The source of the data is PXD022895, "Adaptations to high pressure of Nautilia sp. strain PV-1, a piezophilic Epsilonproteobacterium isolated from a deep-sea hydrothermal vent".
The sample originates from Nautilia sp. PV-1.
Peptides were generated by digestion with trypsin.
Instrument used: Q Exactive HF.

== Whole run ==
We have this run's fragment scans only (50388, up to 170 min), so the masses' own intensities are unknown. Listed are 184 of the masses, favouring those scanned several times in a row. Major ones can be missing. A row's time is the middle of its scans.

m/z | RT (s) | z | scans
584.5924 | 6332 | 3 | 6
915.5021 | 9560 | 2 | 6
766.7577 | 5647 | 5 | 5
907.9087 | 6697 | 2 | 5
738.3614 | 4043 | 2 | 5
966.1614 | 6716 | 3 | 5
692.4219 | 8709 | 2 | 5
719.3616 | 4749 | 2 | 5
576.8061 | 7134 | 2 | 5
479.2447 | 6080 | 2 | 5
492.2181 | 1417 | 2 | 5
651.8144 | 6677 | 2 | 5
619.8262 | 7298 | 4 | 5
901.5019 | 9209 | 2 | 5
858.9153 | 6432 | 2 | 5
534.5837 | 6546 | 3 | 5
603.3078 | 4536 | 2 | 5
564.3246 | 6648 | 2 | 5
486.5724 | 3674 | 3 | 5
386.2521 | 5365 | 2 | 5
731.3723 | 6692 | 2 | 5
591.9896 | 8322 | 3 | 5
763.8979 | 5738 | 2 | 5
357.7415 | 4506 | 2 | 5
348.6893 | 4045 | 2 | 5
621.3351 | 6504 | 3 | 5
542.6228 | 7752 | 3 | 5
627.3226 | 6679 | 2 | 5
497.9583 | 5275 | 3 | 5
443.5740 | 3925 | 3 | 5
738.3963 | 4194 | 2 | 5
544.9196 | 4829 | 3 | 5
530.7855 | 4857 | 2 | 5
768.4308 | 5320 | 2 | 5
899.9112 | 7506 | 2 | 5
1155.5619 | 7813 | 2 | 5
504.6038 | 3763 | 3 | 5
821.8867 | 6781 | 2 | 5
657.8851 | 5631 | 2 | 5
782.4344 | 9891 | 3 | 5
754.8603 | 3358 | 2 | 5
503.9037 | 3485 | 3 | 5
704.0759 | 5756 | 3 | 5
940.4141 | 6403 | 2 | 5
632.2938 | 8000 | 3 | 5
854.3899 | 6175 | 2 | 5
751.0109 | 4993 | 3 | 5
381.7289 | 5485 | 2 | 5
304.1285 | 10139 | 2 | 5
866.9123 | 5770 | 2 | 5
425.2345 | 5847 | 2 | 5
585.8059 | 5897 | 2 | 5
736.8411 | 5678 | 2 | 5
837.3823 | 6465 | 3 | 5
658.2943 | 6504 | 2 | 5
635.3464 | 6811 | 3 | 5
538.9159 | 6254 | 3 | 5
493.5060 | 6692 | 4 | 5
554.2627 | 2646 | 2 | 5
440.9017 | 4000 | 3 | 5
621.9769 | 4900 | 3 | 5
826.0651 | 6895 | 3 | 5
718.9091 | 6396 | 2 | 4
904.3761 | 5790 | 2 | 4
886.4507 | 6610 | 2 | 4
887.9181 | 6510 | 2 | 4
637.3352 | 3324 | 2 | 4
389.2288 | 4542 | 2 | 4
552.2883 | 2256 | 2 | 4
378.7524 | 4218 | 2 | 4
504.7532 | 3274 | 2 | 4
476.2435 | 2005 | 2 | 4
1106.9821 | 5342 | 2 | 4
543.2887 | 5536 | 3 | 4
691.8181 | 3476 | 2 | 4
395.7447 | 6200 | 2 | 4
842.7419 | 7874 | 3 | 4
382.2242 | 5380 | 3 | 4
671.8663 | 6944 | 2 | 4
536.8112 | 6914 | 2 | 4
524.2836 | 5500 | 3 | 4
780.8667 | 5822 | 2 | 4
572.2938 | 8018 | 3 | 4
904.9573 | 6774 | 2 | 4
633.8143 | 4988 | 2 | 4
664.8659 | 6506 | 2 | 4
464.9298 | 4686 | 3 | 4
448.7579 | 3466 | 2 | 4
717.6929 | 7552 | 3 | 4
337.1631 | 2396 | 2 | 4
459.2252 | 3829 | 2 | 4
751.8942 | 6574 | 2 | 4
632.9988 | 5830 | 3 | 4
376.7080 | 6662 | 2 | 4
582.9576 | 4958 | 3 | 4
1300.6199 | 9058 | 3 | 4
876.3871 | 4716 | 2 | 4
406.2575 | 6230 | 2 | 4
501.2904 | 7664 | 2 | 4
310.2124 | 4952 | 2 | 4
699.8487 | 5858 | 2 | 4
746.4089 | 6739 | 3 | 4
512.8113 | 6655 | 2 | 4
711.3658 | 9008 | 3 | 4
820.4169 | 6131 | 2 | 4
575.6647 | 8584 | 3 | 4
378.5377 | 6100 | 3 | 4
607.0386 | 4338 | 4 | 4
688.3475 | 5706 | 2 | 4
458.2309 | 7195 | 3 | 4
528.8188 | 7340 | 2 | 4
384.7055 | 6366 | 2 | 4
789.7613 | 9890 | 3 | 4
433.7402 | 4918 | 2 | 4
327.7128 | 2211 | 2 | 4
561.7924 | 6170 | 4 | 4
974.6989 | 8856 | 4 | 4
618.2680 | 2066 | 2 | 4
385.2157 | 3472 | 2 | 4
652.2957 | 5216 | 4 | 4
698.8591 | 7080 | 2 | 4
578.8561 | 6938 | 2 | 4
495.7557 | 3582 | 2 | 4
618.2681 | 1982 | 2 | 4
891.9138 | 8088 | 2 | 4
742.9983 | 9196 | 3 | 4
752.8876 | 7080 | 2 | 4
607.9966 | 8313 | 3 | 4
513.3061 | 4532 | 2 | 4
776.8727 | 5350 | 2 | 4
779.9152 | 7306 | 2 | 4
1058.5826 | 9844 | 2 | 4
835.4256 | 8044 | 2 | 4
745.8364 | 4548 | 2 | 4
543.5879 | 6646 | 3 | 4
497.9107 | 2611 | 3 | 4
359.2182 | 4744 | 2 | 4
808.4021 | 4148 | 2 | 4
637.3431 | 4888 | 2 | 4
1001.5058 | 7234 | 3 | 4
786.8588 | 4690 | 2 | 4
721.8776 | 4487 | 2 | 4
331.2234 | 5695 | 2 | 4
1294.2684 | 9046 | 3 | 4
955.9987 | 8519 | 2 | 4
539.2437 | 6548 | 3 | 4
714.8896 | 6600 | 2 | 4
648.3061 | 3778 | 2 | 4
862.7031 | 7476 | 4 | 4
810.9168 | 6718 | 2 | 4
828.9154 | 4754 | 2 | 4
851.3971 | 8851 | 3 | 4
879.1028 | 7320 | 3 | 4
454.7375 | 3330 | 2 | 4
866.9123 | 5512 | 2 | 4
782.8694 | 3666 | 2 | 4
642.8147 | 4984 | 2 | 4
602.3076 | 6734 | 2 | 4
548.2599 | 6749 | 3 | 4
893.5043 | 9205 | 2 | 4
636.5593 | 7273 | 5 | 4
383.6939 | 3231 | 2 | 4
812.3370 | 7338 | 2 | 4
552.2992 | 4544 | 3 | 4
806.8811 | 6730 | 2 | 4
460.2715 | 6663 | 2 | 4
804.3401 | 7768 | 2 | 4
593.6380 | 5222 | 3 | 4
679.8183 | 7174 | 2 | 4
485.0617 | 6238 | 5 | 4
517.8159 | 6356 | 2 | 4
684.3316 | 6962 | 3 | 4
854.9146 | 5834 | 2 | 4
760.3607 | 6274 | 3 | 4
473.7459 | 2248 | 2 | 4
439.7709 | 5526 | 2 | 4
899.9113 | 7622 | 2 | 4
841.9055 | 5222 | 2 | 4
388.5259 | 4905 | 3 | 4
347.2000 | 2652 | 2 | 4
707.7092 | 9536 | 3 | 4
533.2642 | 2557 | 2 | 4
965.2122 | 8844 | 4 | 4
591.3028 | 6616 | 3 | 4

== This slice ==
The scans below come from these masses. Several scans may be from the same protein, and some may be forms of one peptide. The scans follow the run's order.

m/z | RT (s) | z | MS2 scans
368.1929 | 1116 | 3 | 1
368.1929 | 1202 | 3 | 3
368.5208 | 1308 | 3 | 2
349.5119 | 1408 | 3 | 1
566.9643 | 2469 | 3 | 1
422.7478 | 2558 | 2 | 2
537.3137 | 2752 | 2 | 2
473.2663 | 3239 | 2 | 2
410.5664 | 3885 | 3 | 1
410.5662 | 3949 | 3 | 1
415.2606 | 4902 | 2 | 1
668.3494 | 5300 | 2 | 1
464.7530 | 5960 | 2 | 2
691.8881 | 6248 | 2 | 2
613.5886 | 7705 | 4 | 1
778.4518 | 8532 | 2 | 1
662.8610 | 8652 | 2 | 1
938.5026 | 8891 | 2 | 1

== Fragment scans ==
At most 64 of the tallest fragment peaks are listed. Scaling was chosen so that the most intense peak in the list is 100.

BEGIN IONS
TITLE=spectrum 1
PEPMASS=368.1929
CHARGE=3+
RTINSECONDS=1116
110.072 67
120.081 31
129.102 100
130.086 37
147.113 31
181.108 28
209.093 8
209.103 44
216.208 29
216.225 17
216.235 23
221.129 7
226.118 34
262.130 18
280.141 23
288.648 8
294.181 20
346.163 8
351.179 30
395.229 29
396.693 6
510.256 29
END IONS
Leading candidate: HAAANKDTFK
Confidence in the match: 0.99
Assigned peaks:
- imm(H), 110.07
- imm(F), 120.08
- y1-H2O, 129.10
- y1-NH3, 130.09
- y1, 147.11
- a2, 181.11
- b2, 209.10
- b3-H2O, 262.13
- b3, 280.14
- b6-NH3++, 288.65
- y2, 294.18
- b7-NH3++, 346.16
- b4, 351.18
- y3, 395.23
- y4, 510.26

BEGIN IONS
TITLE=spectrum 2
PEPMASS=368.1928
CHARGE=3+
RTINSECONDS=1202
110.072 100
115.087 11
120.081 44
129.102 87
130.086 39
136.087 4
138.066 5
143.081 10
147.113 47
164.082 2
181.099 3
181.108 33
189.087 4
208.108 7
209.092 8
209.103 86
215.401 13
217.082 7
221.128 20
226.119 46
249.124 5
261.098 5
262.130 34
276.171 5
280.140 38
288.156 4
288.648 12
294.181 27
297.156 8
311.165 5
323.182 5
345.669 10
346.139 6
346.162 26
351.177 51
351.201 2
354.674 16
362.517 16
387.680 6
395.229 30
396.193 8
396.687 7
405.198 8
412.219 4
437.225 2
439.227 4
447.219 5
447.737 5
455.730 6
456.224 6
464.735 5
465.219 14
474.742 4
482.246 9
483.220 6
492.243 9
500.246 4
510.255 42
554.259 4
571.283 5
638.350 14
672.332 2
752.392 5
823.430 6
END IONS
The same precursor as scan 1. The peaks in common include that scan's b2, b3, b4, y1, y2, y3 and y4.
Leading candidate: HAAANKDTFK
Confidence in the match: 0.99
Assigned peaks:
- imm(H), 110.07
- AA-CO internal, 115.09
- imm(F), 120.08
- y1-H2O, 129.10
- y1-NH3, 130.09
- AA internal, 143.08
- y1, 147.11
- a2, 181.11
- DT-CO internal, 189.09
- b2, 209.10
- DT internal, 217.08
- TF-CO internal, 221.13
- TF internal, 249.12
- b3-H2O, 262.13
- y2-H2O, 276.17
- b3, 280.14
- b6-H2O++, 288.16
- b6-NH3++, 288.65
- y2, 294.18
- y5-NH3++, 311.17
- a4, 323.18
- b7-H2O++, 345.67
- b7-NH3++, 346.16
- b4, 351.18
- b7++, 354.67
- precursor-NH3+++, 362.52
- y3, 395.23
- b8-H2O++, 396.19
- b8-NH3++, 396.69
- b8++, 405.20
- y7++, 412.22
- a5, 437.23
- y8-NH3++, 439.23
- y8++, 447.74
- b5, 465.22
- y9-NH3++, 474.74
- y4-H2O, 492.24
- y4, 510.26
- y5, 638.35
- y6, 752.39
- y7, 823.43

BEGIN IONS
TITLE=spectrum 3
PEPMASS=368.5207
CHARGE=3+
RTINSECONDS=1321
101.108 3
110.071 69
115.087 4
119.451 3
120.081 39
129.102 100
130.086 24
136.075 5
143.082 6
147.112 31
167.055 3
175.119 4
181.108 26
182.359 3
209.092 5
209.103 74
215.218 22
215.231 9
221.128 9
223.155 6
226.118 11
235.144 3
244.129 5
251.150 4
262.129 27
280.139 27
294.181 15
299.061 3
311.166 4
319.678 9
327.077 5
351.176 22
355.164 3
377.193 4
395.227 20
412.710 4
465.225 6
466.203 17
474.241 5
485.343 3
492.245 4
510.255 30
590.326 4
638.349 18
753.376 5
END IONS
Against scan 1, this peptide measures about 0.98 Da heavier. The peaks in common include that scan's b2, b3, b4, y1, y2, y3 and y4.
Leading candidate: HAAAN[+0.9840]KDTFK
Confidence in the match: 0.99
Assigned peaks:
- imm(K), 101.11
- imm(H), 110.07
- AA-CO internal, 115.09
- imm(F), 120.08
- y1-H2O, 129.10
- y1-NH3, 130.09
- AA internal, 143.08
- y1, 147.11
- a2, 181.11
- b2, 209.10
- N[+0.9840]K internal, 244.13
- b3-H2O, 262.13
- b3, 280.14
- y2, 294.18
- y5-NH3++, 311.17
- y5++, 319.68
- b4, 351.18
- b7++, 355.16
- y6++, 377.19
- y3, 395.23
- y7++, 412.71
- b5, 466.20
- y4-H2O, 492.25
- y4, 510.26
- y5, 638.35
- y6, 753.38

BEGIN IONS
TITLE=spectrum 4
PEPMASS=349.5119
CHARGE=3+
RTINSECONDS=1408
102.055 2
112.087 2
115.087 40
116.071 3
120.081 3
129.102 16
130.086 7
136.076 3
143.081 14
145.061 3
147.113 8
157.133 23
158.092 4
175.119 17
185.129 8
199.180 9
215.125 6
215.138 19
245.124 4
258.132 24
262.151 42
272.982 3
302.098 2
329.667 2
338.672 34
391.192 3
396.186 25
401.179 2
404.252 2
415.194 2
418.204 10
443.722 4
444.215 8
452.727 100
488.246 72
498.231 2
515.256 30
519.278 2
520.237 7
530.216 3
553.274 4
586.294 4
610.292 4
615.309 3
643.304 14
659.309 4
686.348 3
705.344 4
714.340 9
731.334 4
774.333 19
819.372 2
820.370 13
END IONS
Leading candidate: AALDREESR
Confidence in the match: 0.99
Assigned peaks:
- imm(E), 102.06
- imm(R-NH3), 112.09
- a2, 115.09
- b2, 143.08
- AL-CO internal, 157.13
- y1-NH3, 158.09
- y1, 175.12
- AL internal, 185.13
- y2-NH3, 245.12
- y2, 262.15
- y5-H2O++, 329.67
- y5++, 338.67
- y3, 391.19
- y6++, 396.19
- DRE internal, 401.18
- REE internal, 415.19
- y7-H2O++, 443.72
- y7-NH3++, 444.22
- y7++, 452.73
- y8++, 488.25
- y4, 520.24
- DREE internal, 530.22
- y5-NH3, 659.31
- y6-NH3, 774.33

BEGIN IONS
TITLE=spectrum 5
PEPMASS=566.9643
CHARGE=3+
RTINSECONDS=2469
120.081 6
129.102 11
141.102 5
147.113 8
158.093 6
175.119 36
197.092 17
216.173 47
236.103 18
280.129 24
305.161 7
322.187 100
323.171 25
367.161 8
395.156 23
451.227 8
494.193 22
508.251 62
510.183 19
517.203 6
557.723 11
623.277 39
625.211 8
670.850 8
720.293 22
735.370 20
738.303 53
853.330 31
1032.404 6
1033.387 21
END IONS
Leading candidate: no peptide assigned

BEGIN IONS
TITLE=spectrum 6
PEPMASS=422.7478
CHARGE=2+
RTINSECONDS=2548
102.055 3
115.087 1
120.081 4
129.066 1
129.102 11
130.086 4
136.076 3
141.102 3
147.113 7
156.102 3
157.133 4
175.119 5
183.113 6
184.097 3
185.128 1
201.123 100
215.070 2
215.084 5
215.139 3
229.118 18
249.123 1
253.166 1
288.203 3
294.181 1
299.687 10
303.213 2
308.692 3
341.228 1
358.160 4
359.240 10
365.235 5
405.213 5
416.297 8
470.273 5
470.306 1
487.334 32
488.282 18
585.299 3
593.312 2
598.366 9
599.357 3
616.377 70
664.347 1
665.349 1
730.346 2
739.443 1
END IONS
Leading candidate: DLEALRK
Confidence in the match: 0.99
Assigned peaks:
- imm(E), 102.06
- y1-H2O, 129.10
- y1-NH3, 130.09
- y1, 147.11
- AL-CO internal, 157.13
- AL internal, 185.13
- a2, 201.12
- b2, 229.12
- y5-H2O++, 299.69
- y2, 303.21
- y5++, 308.69
- ALR internal, 341.23
- b3, 358.16
- y6++, 365.24
- y3, 416.30
- EALR internal, 470.27
- y4-NH3, 470.31
- y4, 487.33
- y5-H2O, 598.37
- y5, 616.38

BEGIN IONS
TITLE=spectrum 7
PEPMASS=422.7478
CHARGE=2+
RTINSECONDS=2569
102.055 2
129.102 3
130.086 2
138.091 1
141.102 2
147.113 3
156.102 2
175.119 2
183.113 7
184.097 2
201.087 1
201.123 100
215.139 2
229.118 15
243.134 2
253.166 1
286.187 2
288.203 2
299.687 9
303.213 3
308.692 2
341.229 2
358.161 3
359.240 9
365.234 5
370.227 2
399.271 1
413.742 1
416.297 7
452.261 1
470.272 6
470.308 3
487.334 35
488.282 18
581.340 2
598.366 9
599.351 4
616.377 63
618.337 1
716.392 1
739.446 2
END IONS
The same precursor as scan 6 and at about the same time. Recurring here: that scan's b3, y1, y2, y3, y4, y5, y5++ and y6++.
Leading candidate: DLEALRK
Confidence in the match: 0.99
Assigned peaks:
- imm(E), 102.06
- y1-H2O, 129.10
- y1-NH3, 130.09
- y1, 147.11
- EA internal, 201.09
- a2, 201.12
- LE-CO internal, 215.14
- b2, 229.12
- LE internal, 243.13
- y2-NH3, 286.19
- y5-H2O++, 299.69
- y2, 303.21
- y5++, 308.69
- ALR internal, 341.23
- b3, 358.16
- y6++, 365.23
- y3-NH3, 399.27
- precursor-H2O++, 413.74
- y3, 416.30
- EALR internal, 470.27
- y4-NH3, 470.31
- y4, 487.33
- y5-H2O, 598.37
- y5-NH3, 599.35
- y5, 616.38

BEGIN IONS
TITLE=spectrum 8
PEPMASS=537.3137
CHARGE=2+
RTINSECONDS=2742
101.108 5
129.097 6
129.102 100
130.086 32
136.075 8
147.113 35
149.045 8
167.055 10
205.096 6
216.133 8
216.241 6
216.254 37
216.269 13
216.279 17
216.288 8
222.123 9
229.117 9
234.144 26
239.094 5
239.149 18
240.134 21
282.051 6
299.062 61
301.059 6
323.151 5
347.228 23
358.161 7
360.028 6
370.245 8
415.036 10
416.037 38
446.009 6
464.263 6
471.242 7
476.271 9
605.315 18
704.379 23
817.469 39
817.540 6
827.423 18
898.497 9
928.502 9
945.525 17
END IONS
Leading candidate: KQIVEELSK
Confidence in the match: 0.99
Assigned peaks:
- a1, 101.11
- y1-H2O, 129.10
- y1-NH3, 130.09
- y1, 147.11
- y2-H2O, 216.13
- VE internal, 229.12
- y2, 234.14
- b2-H2O, 239.15
- b2-NH3, 240.13
- y3, 347.23
- VEE internal, 358.16
- b3, 370.25
- b8++, 464.26
- IVEE internal, 471.24
- y4, 476.27
- y5, 605.32
- y6, 704.38
- y7, 817.47
- y8-NH3, 928.50
- y8, 945.53

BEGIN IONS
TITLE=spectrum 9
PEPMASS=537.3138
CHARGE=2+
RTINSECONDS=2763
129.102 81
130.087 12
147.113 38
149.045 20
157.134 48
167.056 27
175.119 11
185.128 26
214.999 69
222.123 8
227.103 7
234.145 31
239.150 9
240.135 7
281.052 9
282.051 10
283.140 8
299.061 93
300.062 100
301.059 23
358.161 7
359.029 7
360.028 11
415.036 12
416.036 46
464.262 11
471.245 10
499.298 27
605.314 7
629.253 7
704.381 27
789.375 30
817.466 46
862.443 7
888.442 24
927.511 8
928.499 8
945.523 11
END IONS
The same precursor as scan 8 and at about the same time. Recurring here: scan 8's b8++, y1, y2, y5, y6, y7 and y8.
Leading candidate: KQIVEELSK
Confidence in the match: 0.99
Assigned peaks:
- y1-H2O, 129.10
- y1-NH3, 130.09
- y1, 147.11
- y2, 234.15
- b2-H2O, 239.15
- b2-NH3, 240.14
- VEE internal, 358.16
- b8++, 464.26
- IVEE internal, 471.25
- y5, 605.31
- y6, 704.38
- y7, 817.47
- b8, 927.51
- y8-NH3, 928.50
- y8, 945.52

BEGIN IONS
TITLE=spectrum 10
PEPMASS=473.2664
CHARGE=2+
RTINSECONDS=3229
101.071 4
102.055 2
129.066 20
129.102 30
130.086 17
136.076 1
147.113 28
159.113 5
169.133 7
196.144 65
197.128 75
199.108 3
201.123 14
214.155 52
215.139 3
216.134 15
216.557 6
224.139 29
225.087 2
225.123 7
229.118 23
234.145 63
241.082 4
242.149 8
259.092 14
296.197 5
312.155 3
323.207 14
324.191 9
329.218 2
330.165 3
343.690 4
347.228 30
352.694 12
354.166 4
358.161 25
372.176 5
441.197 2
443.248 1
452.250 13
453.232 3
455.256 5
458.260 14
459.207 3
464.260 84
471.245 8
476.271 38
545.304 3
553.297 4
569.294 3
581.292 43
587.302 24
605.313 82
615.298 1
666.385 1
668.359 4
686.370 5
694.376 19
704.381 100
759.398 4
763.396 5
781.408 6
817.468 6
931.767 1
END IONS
Against scan 8, this peptide measures about 128.09 Da lighter. The peaks in common include that scan's y1, y2, y3, y4, y5, y6 and y7. Moved by the same mass: that scan's b3 to 242.15 (b2 here).
Leading candidate: QIVEELSK
Confidence in the match: 0.99
Assigned peaks:
- a1, 101.07
- imm(E), 102.06
- y1-H2O, 129.10
- y1-NH3, 130.09
- y1, 147.11
- LS internal, 201.12
- a2, 214.16
- y2-H2O, 216.13
- b2-H2O, 224.14
- b2-NH3, 225.12
- VE internal, 229.12
- y2, 234.15
- EE-H2O internal, 241.08
- b2, 242.15
- EE internal, 259.09
- ELS-H2O internal, 312.16
- b3-H2O, 323.21
- b3-NH3, 324.19
- y3-H2O, 329.22
- ELS internal, 330.17
- y6-H2O++, 343.69
- y3, 347.23
- y6++, 352.69
- EEL-H2O internal, 354.17
- VEE internal, 358.16
- EEL internal, 372.18
- b4-H2O, 452.25
- b4-NH3, 453.23
- y4-H2O, 458.26
- EELS internal, 459.21
- precursor-H2O++, 464.26
- IVEE internal, 471.25
- y4, 476.27
- b5-H2O, 581.29
- y5-H2O, 587.30
- y5, 605.31
- y6-H2O, 686.37
- b6-H2O, 694.38
- y6, 704.38
- b7-H2O, 781.41
- y7, 817.47

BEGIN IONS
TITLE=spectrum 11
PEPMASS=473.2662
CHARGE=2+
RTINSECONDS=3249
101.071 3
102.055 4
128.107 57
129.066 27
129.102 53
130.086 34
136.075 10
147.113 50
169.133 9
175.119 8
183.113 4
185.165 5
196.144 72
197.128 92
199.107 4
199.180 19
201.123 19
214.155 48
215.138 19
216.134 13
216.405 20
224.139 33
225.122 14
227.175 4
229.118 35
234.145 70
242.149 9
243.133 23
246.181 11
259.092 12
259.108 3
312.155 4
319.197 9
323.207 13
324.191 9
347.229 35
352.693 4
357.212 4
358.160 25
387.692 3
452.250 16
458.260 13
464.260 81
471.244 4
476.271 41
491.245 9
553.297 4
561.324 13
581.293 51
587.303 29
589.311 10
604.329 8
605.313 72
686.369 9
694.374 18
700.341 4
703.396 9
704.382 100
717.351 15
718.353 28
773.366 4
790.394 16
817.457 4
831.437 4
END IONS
The same precursor as scan 10 and at about the same time. The peaks in common include that scan's b2, y1, y2, y3, y4, y5, y6 and y6++.
Leading candidate: QIVEELSK
Confidence in the match: 0.99
Assigned peaks:
- a1, 101.07
- imm(E), 102.06
- y1-H2O, 129.10
- y1-NH3, 130.09
- y1, 147.11
- LS-H2O internal, 183.11
- LS internal, 201.12
- a2, 214.16
- EL-CO internal, 215.14
- y2-H2O, 216.13
- b2-H2O, 224.14
- b2-NH3, 225.12
- VE internal, 229.12
- y2, 234.15
- b2, 242.15
- EL internal, 243.13
- EE internal, 259.09
- b3-H2O, 323.21
- b3-NH3, 324.19
- y3, 347.23
- y6++, 352.69
- VEE internal, 358.16
- b4-H2O, 452.25
- y4-H2O, 458.26
- precursor-H2O++, 464.26
- IVEE internal, 471.24
- y4, 476.27
- b5-H2O, 581.29
- y5-H2O, 587.30
- y5, 605.31
- y6-H2O, 686.37
- b6-H2O, 694.37
- y6, 704.38

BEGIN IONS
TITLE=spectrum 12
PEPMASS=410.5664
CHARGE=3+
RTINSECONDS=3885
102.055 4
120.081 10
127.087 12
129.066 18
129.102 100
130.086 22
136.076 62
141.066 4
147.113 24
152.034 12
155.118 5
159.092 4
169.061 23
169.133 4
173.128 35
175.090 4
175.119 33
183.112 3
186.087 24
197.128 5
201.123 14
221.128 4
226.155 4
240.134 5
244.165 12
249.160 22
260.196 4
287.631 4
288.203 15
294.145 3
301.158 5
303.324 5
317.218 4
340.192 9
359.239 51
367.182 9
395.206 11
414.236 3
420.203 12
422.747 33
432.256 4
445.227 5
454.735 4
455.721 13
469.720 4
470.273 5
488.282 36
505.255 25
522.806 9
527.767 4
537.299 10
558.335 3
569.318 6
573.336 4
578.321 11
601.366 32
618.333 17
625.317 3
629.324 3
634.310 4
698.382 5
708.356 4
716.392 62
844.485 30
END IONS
Leading candidate: GQTVKDLEALR
Confidence in the match: 0.99
Assigned peaks:
- imm(E), 102.06
- b2-NH3, 169.06
- y1, 175.12
- b2, 186.09
- y2, 288.20
- y3, 359.24
- y7-NH3++, 414.24
- y7++, 422.75
- y4-H2O, 470.27
- y4, 488.28
- y9++, 522.81
- y10-NH3++, 578.32
- y5, 601.37
- b6, 629.32
- y6-H2O, 698.38
- y6, 716.39
- y7, 844.49

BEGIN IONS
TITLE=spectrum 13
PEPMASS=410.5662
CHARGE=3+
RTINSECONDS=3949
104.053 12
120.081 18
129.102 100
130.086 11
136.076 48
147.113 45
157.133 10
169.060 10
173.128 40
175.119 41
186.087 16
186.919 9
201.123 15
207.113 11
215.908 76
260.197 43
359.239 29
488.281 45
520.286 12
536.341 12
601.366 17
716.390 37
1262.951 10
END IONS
Same precursor as scan 12. Recurring here: that scan's b2, y1, y3, y4, y5 and y6.
Leading candidate: GQTVKDLEALR
Confidence in the match: 0.99
Assigned peaks:
- b2-NH3, 169.06
- y1, 175.12
- b2, 186.09
- y3, 359.24
- y4, 488.28
- y5, 601.37
- y6, 716.39

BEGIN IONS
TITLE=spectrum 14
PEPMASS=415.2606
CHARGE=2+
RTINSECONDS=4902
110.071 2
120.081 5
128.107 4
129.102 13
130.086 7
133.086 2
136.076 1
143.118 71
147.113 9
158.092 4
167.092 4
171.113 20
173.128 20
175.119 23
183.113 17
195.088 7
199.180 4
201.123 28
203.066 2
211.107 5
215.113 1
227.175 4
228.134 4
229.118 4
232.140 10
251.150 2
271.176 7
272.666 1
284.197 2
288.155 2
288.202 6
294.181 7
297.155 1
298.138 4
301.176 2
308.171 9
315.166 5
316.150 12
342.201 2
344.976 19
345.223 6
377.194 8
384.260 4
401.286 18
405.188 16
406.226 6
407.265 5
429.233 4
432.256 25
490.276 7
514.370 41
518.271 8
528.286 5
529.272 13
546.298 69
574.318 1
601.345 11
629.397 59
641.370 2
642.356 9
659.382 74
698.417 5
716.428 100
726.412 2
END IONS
Leading candidate: no confident match
Part of the spectrum fits: GILNSLGR (2+, m/z 415.25): b2 171.11, y1 175.12, y2 232.14, b3 284.20, y3 345.22, y4 432.26, y5 546.30, y6 659.38

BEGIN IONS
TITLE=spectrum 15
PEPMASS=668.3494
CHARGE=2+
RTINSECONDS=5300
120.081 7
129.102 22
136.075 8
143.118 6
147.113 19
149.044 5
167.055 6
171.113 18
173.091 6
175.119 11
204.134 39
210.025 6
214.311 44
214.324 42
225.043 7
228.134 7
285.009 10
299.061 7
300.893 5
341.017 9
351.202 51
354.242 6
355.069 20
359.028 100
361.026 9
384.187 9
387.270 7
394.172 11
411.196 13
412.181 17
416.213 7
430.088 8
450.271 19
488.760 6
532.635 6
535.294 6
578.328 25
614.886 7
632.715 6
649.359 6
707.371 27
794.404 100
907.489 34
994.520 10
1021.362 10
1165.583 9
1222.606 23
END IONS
Leading candidate: LGGNSLSEGAVFGK
Confidence in the match: 0.99
Assigned peaks:
- imm(F), 120.08
- y1-H2O, 129.10
- a2, 143.12
- y1, 147.11
- b2, 171.11
- y2, 204.13
- b3, 228.13
- y3, 351.20
- b5-H2O, 411.20
- b5-NH3, 412.18
- y4, 450.27
- y10-H2O++, 488.76
- y6, 578.33
- y7, 707.37
- y8, 794.40
- y9, 907.49
- y10, 994.52
- y12, 1165.58
- y13, 1222.61

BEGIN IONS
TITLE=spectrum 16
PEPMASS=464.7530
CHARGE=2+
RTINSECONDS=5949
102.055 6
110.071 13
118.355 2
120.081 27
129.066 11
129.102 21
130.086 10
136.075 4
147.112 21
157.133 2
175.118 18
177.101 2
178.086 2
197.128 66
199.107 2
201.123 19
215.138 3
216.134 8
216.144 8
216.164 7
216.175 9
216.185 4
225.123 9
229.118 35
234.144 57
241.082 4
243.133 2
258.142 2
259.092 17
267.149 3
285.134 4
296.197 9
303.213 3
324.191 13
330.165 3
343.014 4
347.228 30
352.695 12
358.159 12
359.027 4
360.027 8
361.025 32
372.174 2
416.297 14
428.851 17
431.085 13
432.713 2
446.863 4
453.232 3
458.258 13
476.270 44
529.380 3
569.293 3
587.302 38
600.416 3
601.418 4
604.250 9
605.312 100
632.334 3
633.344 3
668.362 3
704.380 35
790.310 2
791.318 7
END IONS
Compared with scan 11, the neutral mass is about 17.03 Da lighter. Shared peaks include that scan's y1, y2, y3, y4, y5, y6 and y6++. Moved by the same mass: that scan's b2 to 225.12.
Leading candidate: [-17.0265]-QIVEELSK
Confidence in the match: 0.99
Assigned peaks:
- imm(E), 102.06
- y1-H2O, 129.10
- y1-NH3, 130.09
- y1, 147.11
- a2, 197.13
- LS internal, 201.12
- EL-CO internal, 215.14
- y2-H2O, 216.13
- b2, 225.12
- VE internal, 229.12
- y2, 234.14
- EE-H2O internal, 241.08
- EL internal, 243.13
- EE internal, 259.09
- a3, 296.20
- b3, 324.19
- ELS internal, 330.17
- y3, 347.23
- y6++, 352.70
- VEE internal, 358.16
- EEL internal, 372.17
- b4, 453.23
- y4-H2O, 458.26
- y4, 476.27
- y5-H2O, 587.30
- y5, 605.31
- y6, 704.38

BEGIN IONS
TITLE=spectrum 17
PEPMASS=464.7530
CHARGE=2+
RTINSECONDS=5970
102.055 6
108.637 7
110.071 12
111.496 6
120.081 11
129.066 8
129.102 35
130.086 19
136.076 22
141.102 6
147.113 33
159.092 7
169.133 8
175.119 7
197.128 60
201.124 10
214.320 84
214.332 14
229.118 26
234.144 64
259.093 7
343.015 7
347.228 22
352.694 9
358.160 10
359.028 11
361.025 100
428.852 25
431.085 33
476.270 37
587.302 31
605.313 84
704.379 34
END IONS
The same precursor as scan 16 and at about the same time. Shared peaks include that scan's y1, y2, y3, y4, y5, y6 and y6++.
Leading candidate: [-17.0265]-QIVEELSK
Confidence in the match: 0.99
Assigned peaks:
- imm(E), 102.06
- y1-H2O, 129.10
- y1-NH3, 130.09
- y1, 147.11
- a2, 197.13
- LS internal, 201.12
- VE internal, 229.12
- y2, 234.14
- EE internal, 259.09
- y3, 347.23
- y6++, 352.69
- VEE internal, 358.16
- y4, 476.27
- y5-H2O, 587.30
- y5, 605.31
- y6, 704.38

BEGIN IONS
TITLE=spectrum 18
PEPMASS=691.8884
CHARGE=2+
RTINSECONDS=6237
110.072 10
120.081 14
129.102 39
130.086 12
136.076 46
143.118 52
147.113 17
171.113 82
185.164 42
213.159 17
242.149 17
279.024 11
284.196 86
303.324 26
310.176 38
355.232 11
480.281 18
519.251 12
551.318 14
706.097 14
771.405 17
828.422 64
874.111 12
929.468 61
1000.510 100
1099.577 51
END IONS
Leading candidate: AVIVATGGYAGLYK
Confidence in the match: 0.99
Assigned peaks:
- y1-H2O, 129.10
- y1-NH3, 130.09
- imm(Y), 136.08
- a2, 143.12
- y1, 147.11
- b2, 171.11
- VI-CO internal, 185.16
- VI internal, 213.16
- AGL internal, 242.15
- b3, 284.20
- y2, 310.18
- y4, 480.28
- y5, 551.32
- y7, 771.41
- y8, 828.42
- y9, 929.47
- y10, 1000.51
- y11, 1099.58

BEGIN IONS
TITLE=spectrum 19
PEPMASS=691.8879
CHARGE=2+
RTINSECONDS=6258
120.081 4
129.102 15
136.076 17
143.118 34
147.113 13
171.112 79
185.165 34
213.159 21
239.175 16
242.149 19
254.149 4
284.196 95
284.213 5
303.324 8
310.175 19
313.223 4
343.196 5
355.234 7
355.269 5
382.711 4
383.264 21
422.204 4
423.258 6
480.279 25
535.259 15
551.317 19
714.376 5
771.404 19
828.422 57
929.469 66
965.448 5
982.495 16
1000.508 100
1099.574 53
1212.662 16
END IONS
The same precursor as scan 18 and at about the same time. The peaks in common include that scan's y2, y4, y5, y7, y8, y9, y10 and y11.
Leading candidate: AVIVATGGYAGLYK
Confidence in the match: 0.99
Assigned peaks:
- y1-H2O, 129.10
- imm(Y), 136.08
- a2, 143.12
- y1, 147.11
- b2, 171.11
- VI-CO internal, 185.17
- VI internal, 213.16
- AGL internal, 242.15
- b3, 284.20
- y2, 310.18
- a4, 355.27
- b4, 383.26
- y3, 423.26
- y4, 480.28
- y5, 551.32
- y6, 714.38
- y7, 771.40
- y8, 828.42
- y9, 929.47
- y10-H2O, 982.50
- y10, 1000.51
- y11, 1099.57
- y12, 1212.66

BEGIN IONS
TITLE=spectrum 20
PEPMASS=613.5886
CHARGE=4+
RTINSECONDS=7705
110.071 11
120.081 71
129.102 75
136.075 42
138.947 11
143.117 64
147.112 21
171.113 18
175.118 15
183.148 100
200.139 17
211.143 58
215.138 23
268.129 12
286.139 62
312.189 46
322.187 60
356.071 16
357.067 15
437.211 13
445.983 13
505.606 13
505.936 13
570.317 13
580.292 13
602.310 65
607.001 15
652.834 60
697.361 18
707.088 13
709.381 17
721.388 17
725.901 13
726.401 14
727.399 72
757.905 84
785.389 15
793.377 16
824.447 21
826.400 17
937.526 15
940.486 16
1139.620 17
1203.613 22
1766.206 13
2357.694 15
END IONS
Leading candidate: GIDIAKEPIPITPLAHYTM[+15.9949]GGIK
Confidence in the match: 0.90
Assigned peaks:
- imm(H), 110.07
- y1-H2O, 129.10
- imm(Y), 136.08
- a2, 143.12
- y1, 147.11
- b2, 171.11
- PI-CO internal, 183.15
- AK internal, 200.14
- PI internal, 211.14
- IT internal, 215.14
- b3-H2O, 268.13
- b3, 286.14
- PIT internal, 312.19
- LAH internal, 322.19
- y14+++, 505.61
- y14+++ iso1, 505.94
- y11-CH4SO++, 570.32
- y11++, 602.31
- y12++, 652.83
- y13++, 709.38
- y7-CH4SO, 721.39
- y14-CH4SO++, 725.90
- y14-CH4SO++ iso1, 726.40
- b7, 727.40
- y14++, 757.91
- y7, 785.39
- b8, 824.45
- b9, 937.53
- y11-CH4SO, 1139.62
- y11, 1203.61

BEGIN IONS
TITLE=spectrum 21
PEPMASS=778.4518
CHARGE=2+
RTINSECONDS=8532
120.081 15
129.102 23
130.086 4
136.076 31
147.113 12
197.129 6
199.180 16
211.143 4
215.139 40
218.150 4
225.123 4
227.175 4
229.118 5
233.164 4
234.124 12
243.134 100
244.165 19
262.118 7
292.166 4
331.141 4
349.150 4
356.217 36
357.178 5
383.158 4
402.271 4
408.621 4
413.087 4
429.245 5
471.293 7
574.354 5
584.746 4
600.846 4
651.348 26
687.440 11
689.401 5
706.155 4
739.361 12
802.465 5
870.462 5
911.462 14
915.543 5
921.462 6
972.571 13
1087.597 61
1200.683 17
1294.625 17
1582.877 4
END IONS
Leading candidate: IELIN[+0.9840]GIDIATAIAK
Confidence in the match: 0.90
Assigned peaks:
- y1-H2O, 129.10
- y1-NH3, 130.09
- y1, 147.11
- LI-CO internal, 199.18
- a2, 215.14
- y2, 218.15
- b2-H2O, 225.12
- LI internal, 227.18
- IN[+0.9840] internal, 229.12
- b2, 243.13
- b3, 356.22
- y4, 402.27
- y6, 574.35
- y12++, 600.85
- y7, 687.44
- y8, 802.47
- y9, 915.54
- y10, 972.57
- y11, 1087.60
- y12, 1200.68

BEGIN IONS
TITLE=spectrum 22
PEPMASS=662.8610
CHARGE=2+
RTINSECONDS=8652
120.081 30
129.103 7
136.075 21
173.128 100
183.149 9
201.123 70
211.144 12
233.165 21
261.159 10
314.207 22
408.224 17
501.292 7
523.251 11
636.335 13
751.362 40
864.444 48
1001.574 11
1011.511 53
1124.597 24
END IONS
Leading candidate: SIIFLDIDNFK
Confidence in the match: 0.99
Assigned peaks:
- imm(F), 120.08
- y1-H2O, 129.10
- a2, 173.13
- b2, 201.12
- IF-CO internal, 233.17
- IF internal, 261.16
- b3, 314.21
- y3, 408.22
- y4, 523.25
- y5, 636.34
- y6, 751.36
- y7, 864.44
- y8, 1011.51
- y9, 1124.60

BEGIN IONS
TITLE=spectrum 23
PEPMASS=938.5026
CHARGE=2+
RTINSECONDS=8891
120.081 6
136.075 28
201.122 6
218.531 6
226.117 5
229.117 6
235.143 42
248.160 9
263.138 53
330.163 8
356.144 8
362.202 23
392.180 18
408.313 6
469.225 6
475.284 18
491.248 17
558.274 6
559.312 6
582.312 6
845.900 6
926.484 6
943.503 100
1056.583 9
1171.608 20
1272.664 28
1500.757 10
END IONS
Leading candidate: VYLDLTDIPED[+14.0157]IINTK
Confidence in the match: 0.60
Runners-up: VYLDLTDIPE[+14.0157]DIINTK (confidence 0.30)
Too few site-determining ions to place the modification firmly.
Assigned peaks (top candidate):
- imm(Y), 136.08
- LD-CO internal, 201.12
- LD internal, 229.12
- a2, 235.14
- y2, 248.16
- b2, 263.14
- DLT internal, 330.16
- PED[+14.0157] internal, 356.14
- y3, 362.20
- YLD internal, 392.18
- IPED[+14.0157] internal, 469.23
- y4, 475.28
- b4, 491.25
- PED[+14.0157]II internal, 582.31
- y8-NH3, 926.48
- y8, 943.50
- y9, 1056.58
- y10, 1171.61
- y11, 1272.66
- y13, 1500.76

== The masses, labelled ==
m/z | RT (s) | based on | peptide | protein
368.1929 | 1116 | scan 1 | HAAANKDTFK | rplJ
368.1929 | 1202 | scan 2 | HAAANKDTFK | rplJ
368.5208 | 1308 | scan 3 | HAAAN[+0.9840]KDTFK | rplJ
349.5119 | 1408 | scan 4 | AALDREESR | Succinate dehydrogenase flavoprotein subunit (B9L9B0)
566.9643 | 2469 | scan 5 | unknown | -
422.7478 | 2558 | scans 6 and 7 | DLEALRK | rplJ
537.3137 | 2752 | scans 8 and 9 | KQIVEELSK | rplJ
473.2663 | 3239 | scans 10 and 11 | QIVEELSK | rplJ
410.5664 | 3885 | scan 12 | GQTVKDLEALR | rplJ
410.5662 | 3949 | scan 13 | GQTVKDLEALR | rplJ
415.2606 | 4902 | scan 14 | unknown | -
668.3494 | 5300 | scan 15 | LGGNSLSEGAVFGK | Succinate dehydrogenase flavoprotein subunit (B9L9B0)
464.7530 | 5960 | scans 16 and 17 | [-17.0265]-QIVEELSK | rplJ
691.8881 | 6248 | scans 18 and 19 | AVIVATGGYAGLYK | Succinate dehydrogenase flavoprotein subunit (B9L9B0)
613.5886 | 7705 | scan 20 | GIDIAKEPIPITPLAHYTM[+15.9949]GGIK | Succinate dehydrogenase flavoprotein subunit (B9L9B0)
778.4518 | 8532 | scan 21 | IELIN[+0.9840]GIDIATAIAK | Succinate dehydrogenase flavoprotein subunit (B9L9B0)
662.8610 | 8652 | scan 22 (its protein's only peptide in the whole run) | SIIFLDIDNFK | diguanylate cyclase (B9L9B5) (rests on one peptide)
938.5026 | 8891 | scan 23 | VYLDLTDIPED[+14.0157]IINTK (site uncertain) | Succinate dehydrogenase flavoprotein subunit (B9L9B0)

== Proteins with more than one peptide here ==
- Scans 1, 2, 3, 6, 7, 8, 9, 10, 11, 12, 13, 16 and 17: 5 peptides of Large ribosomal subunit protein uL10 (rplJ, B9L7J4, Nautilia profundicola). These scans cover residues 7-15, 30-41 and 93-102 of its 159 residues.
- Scans 4, 15, 18, 19, 20, 21 and 23: 6 peptides of Succinate dehydrogenase flavoprotein subunit (NAMH_0814, B9L9B0, Nautilia profundicola). These scans cover residues 186-199, 286-301, 314-336, 365-378 and 469-492 of its 516 residues.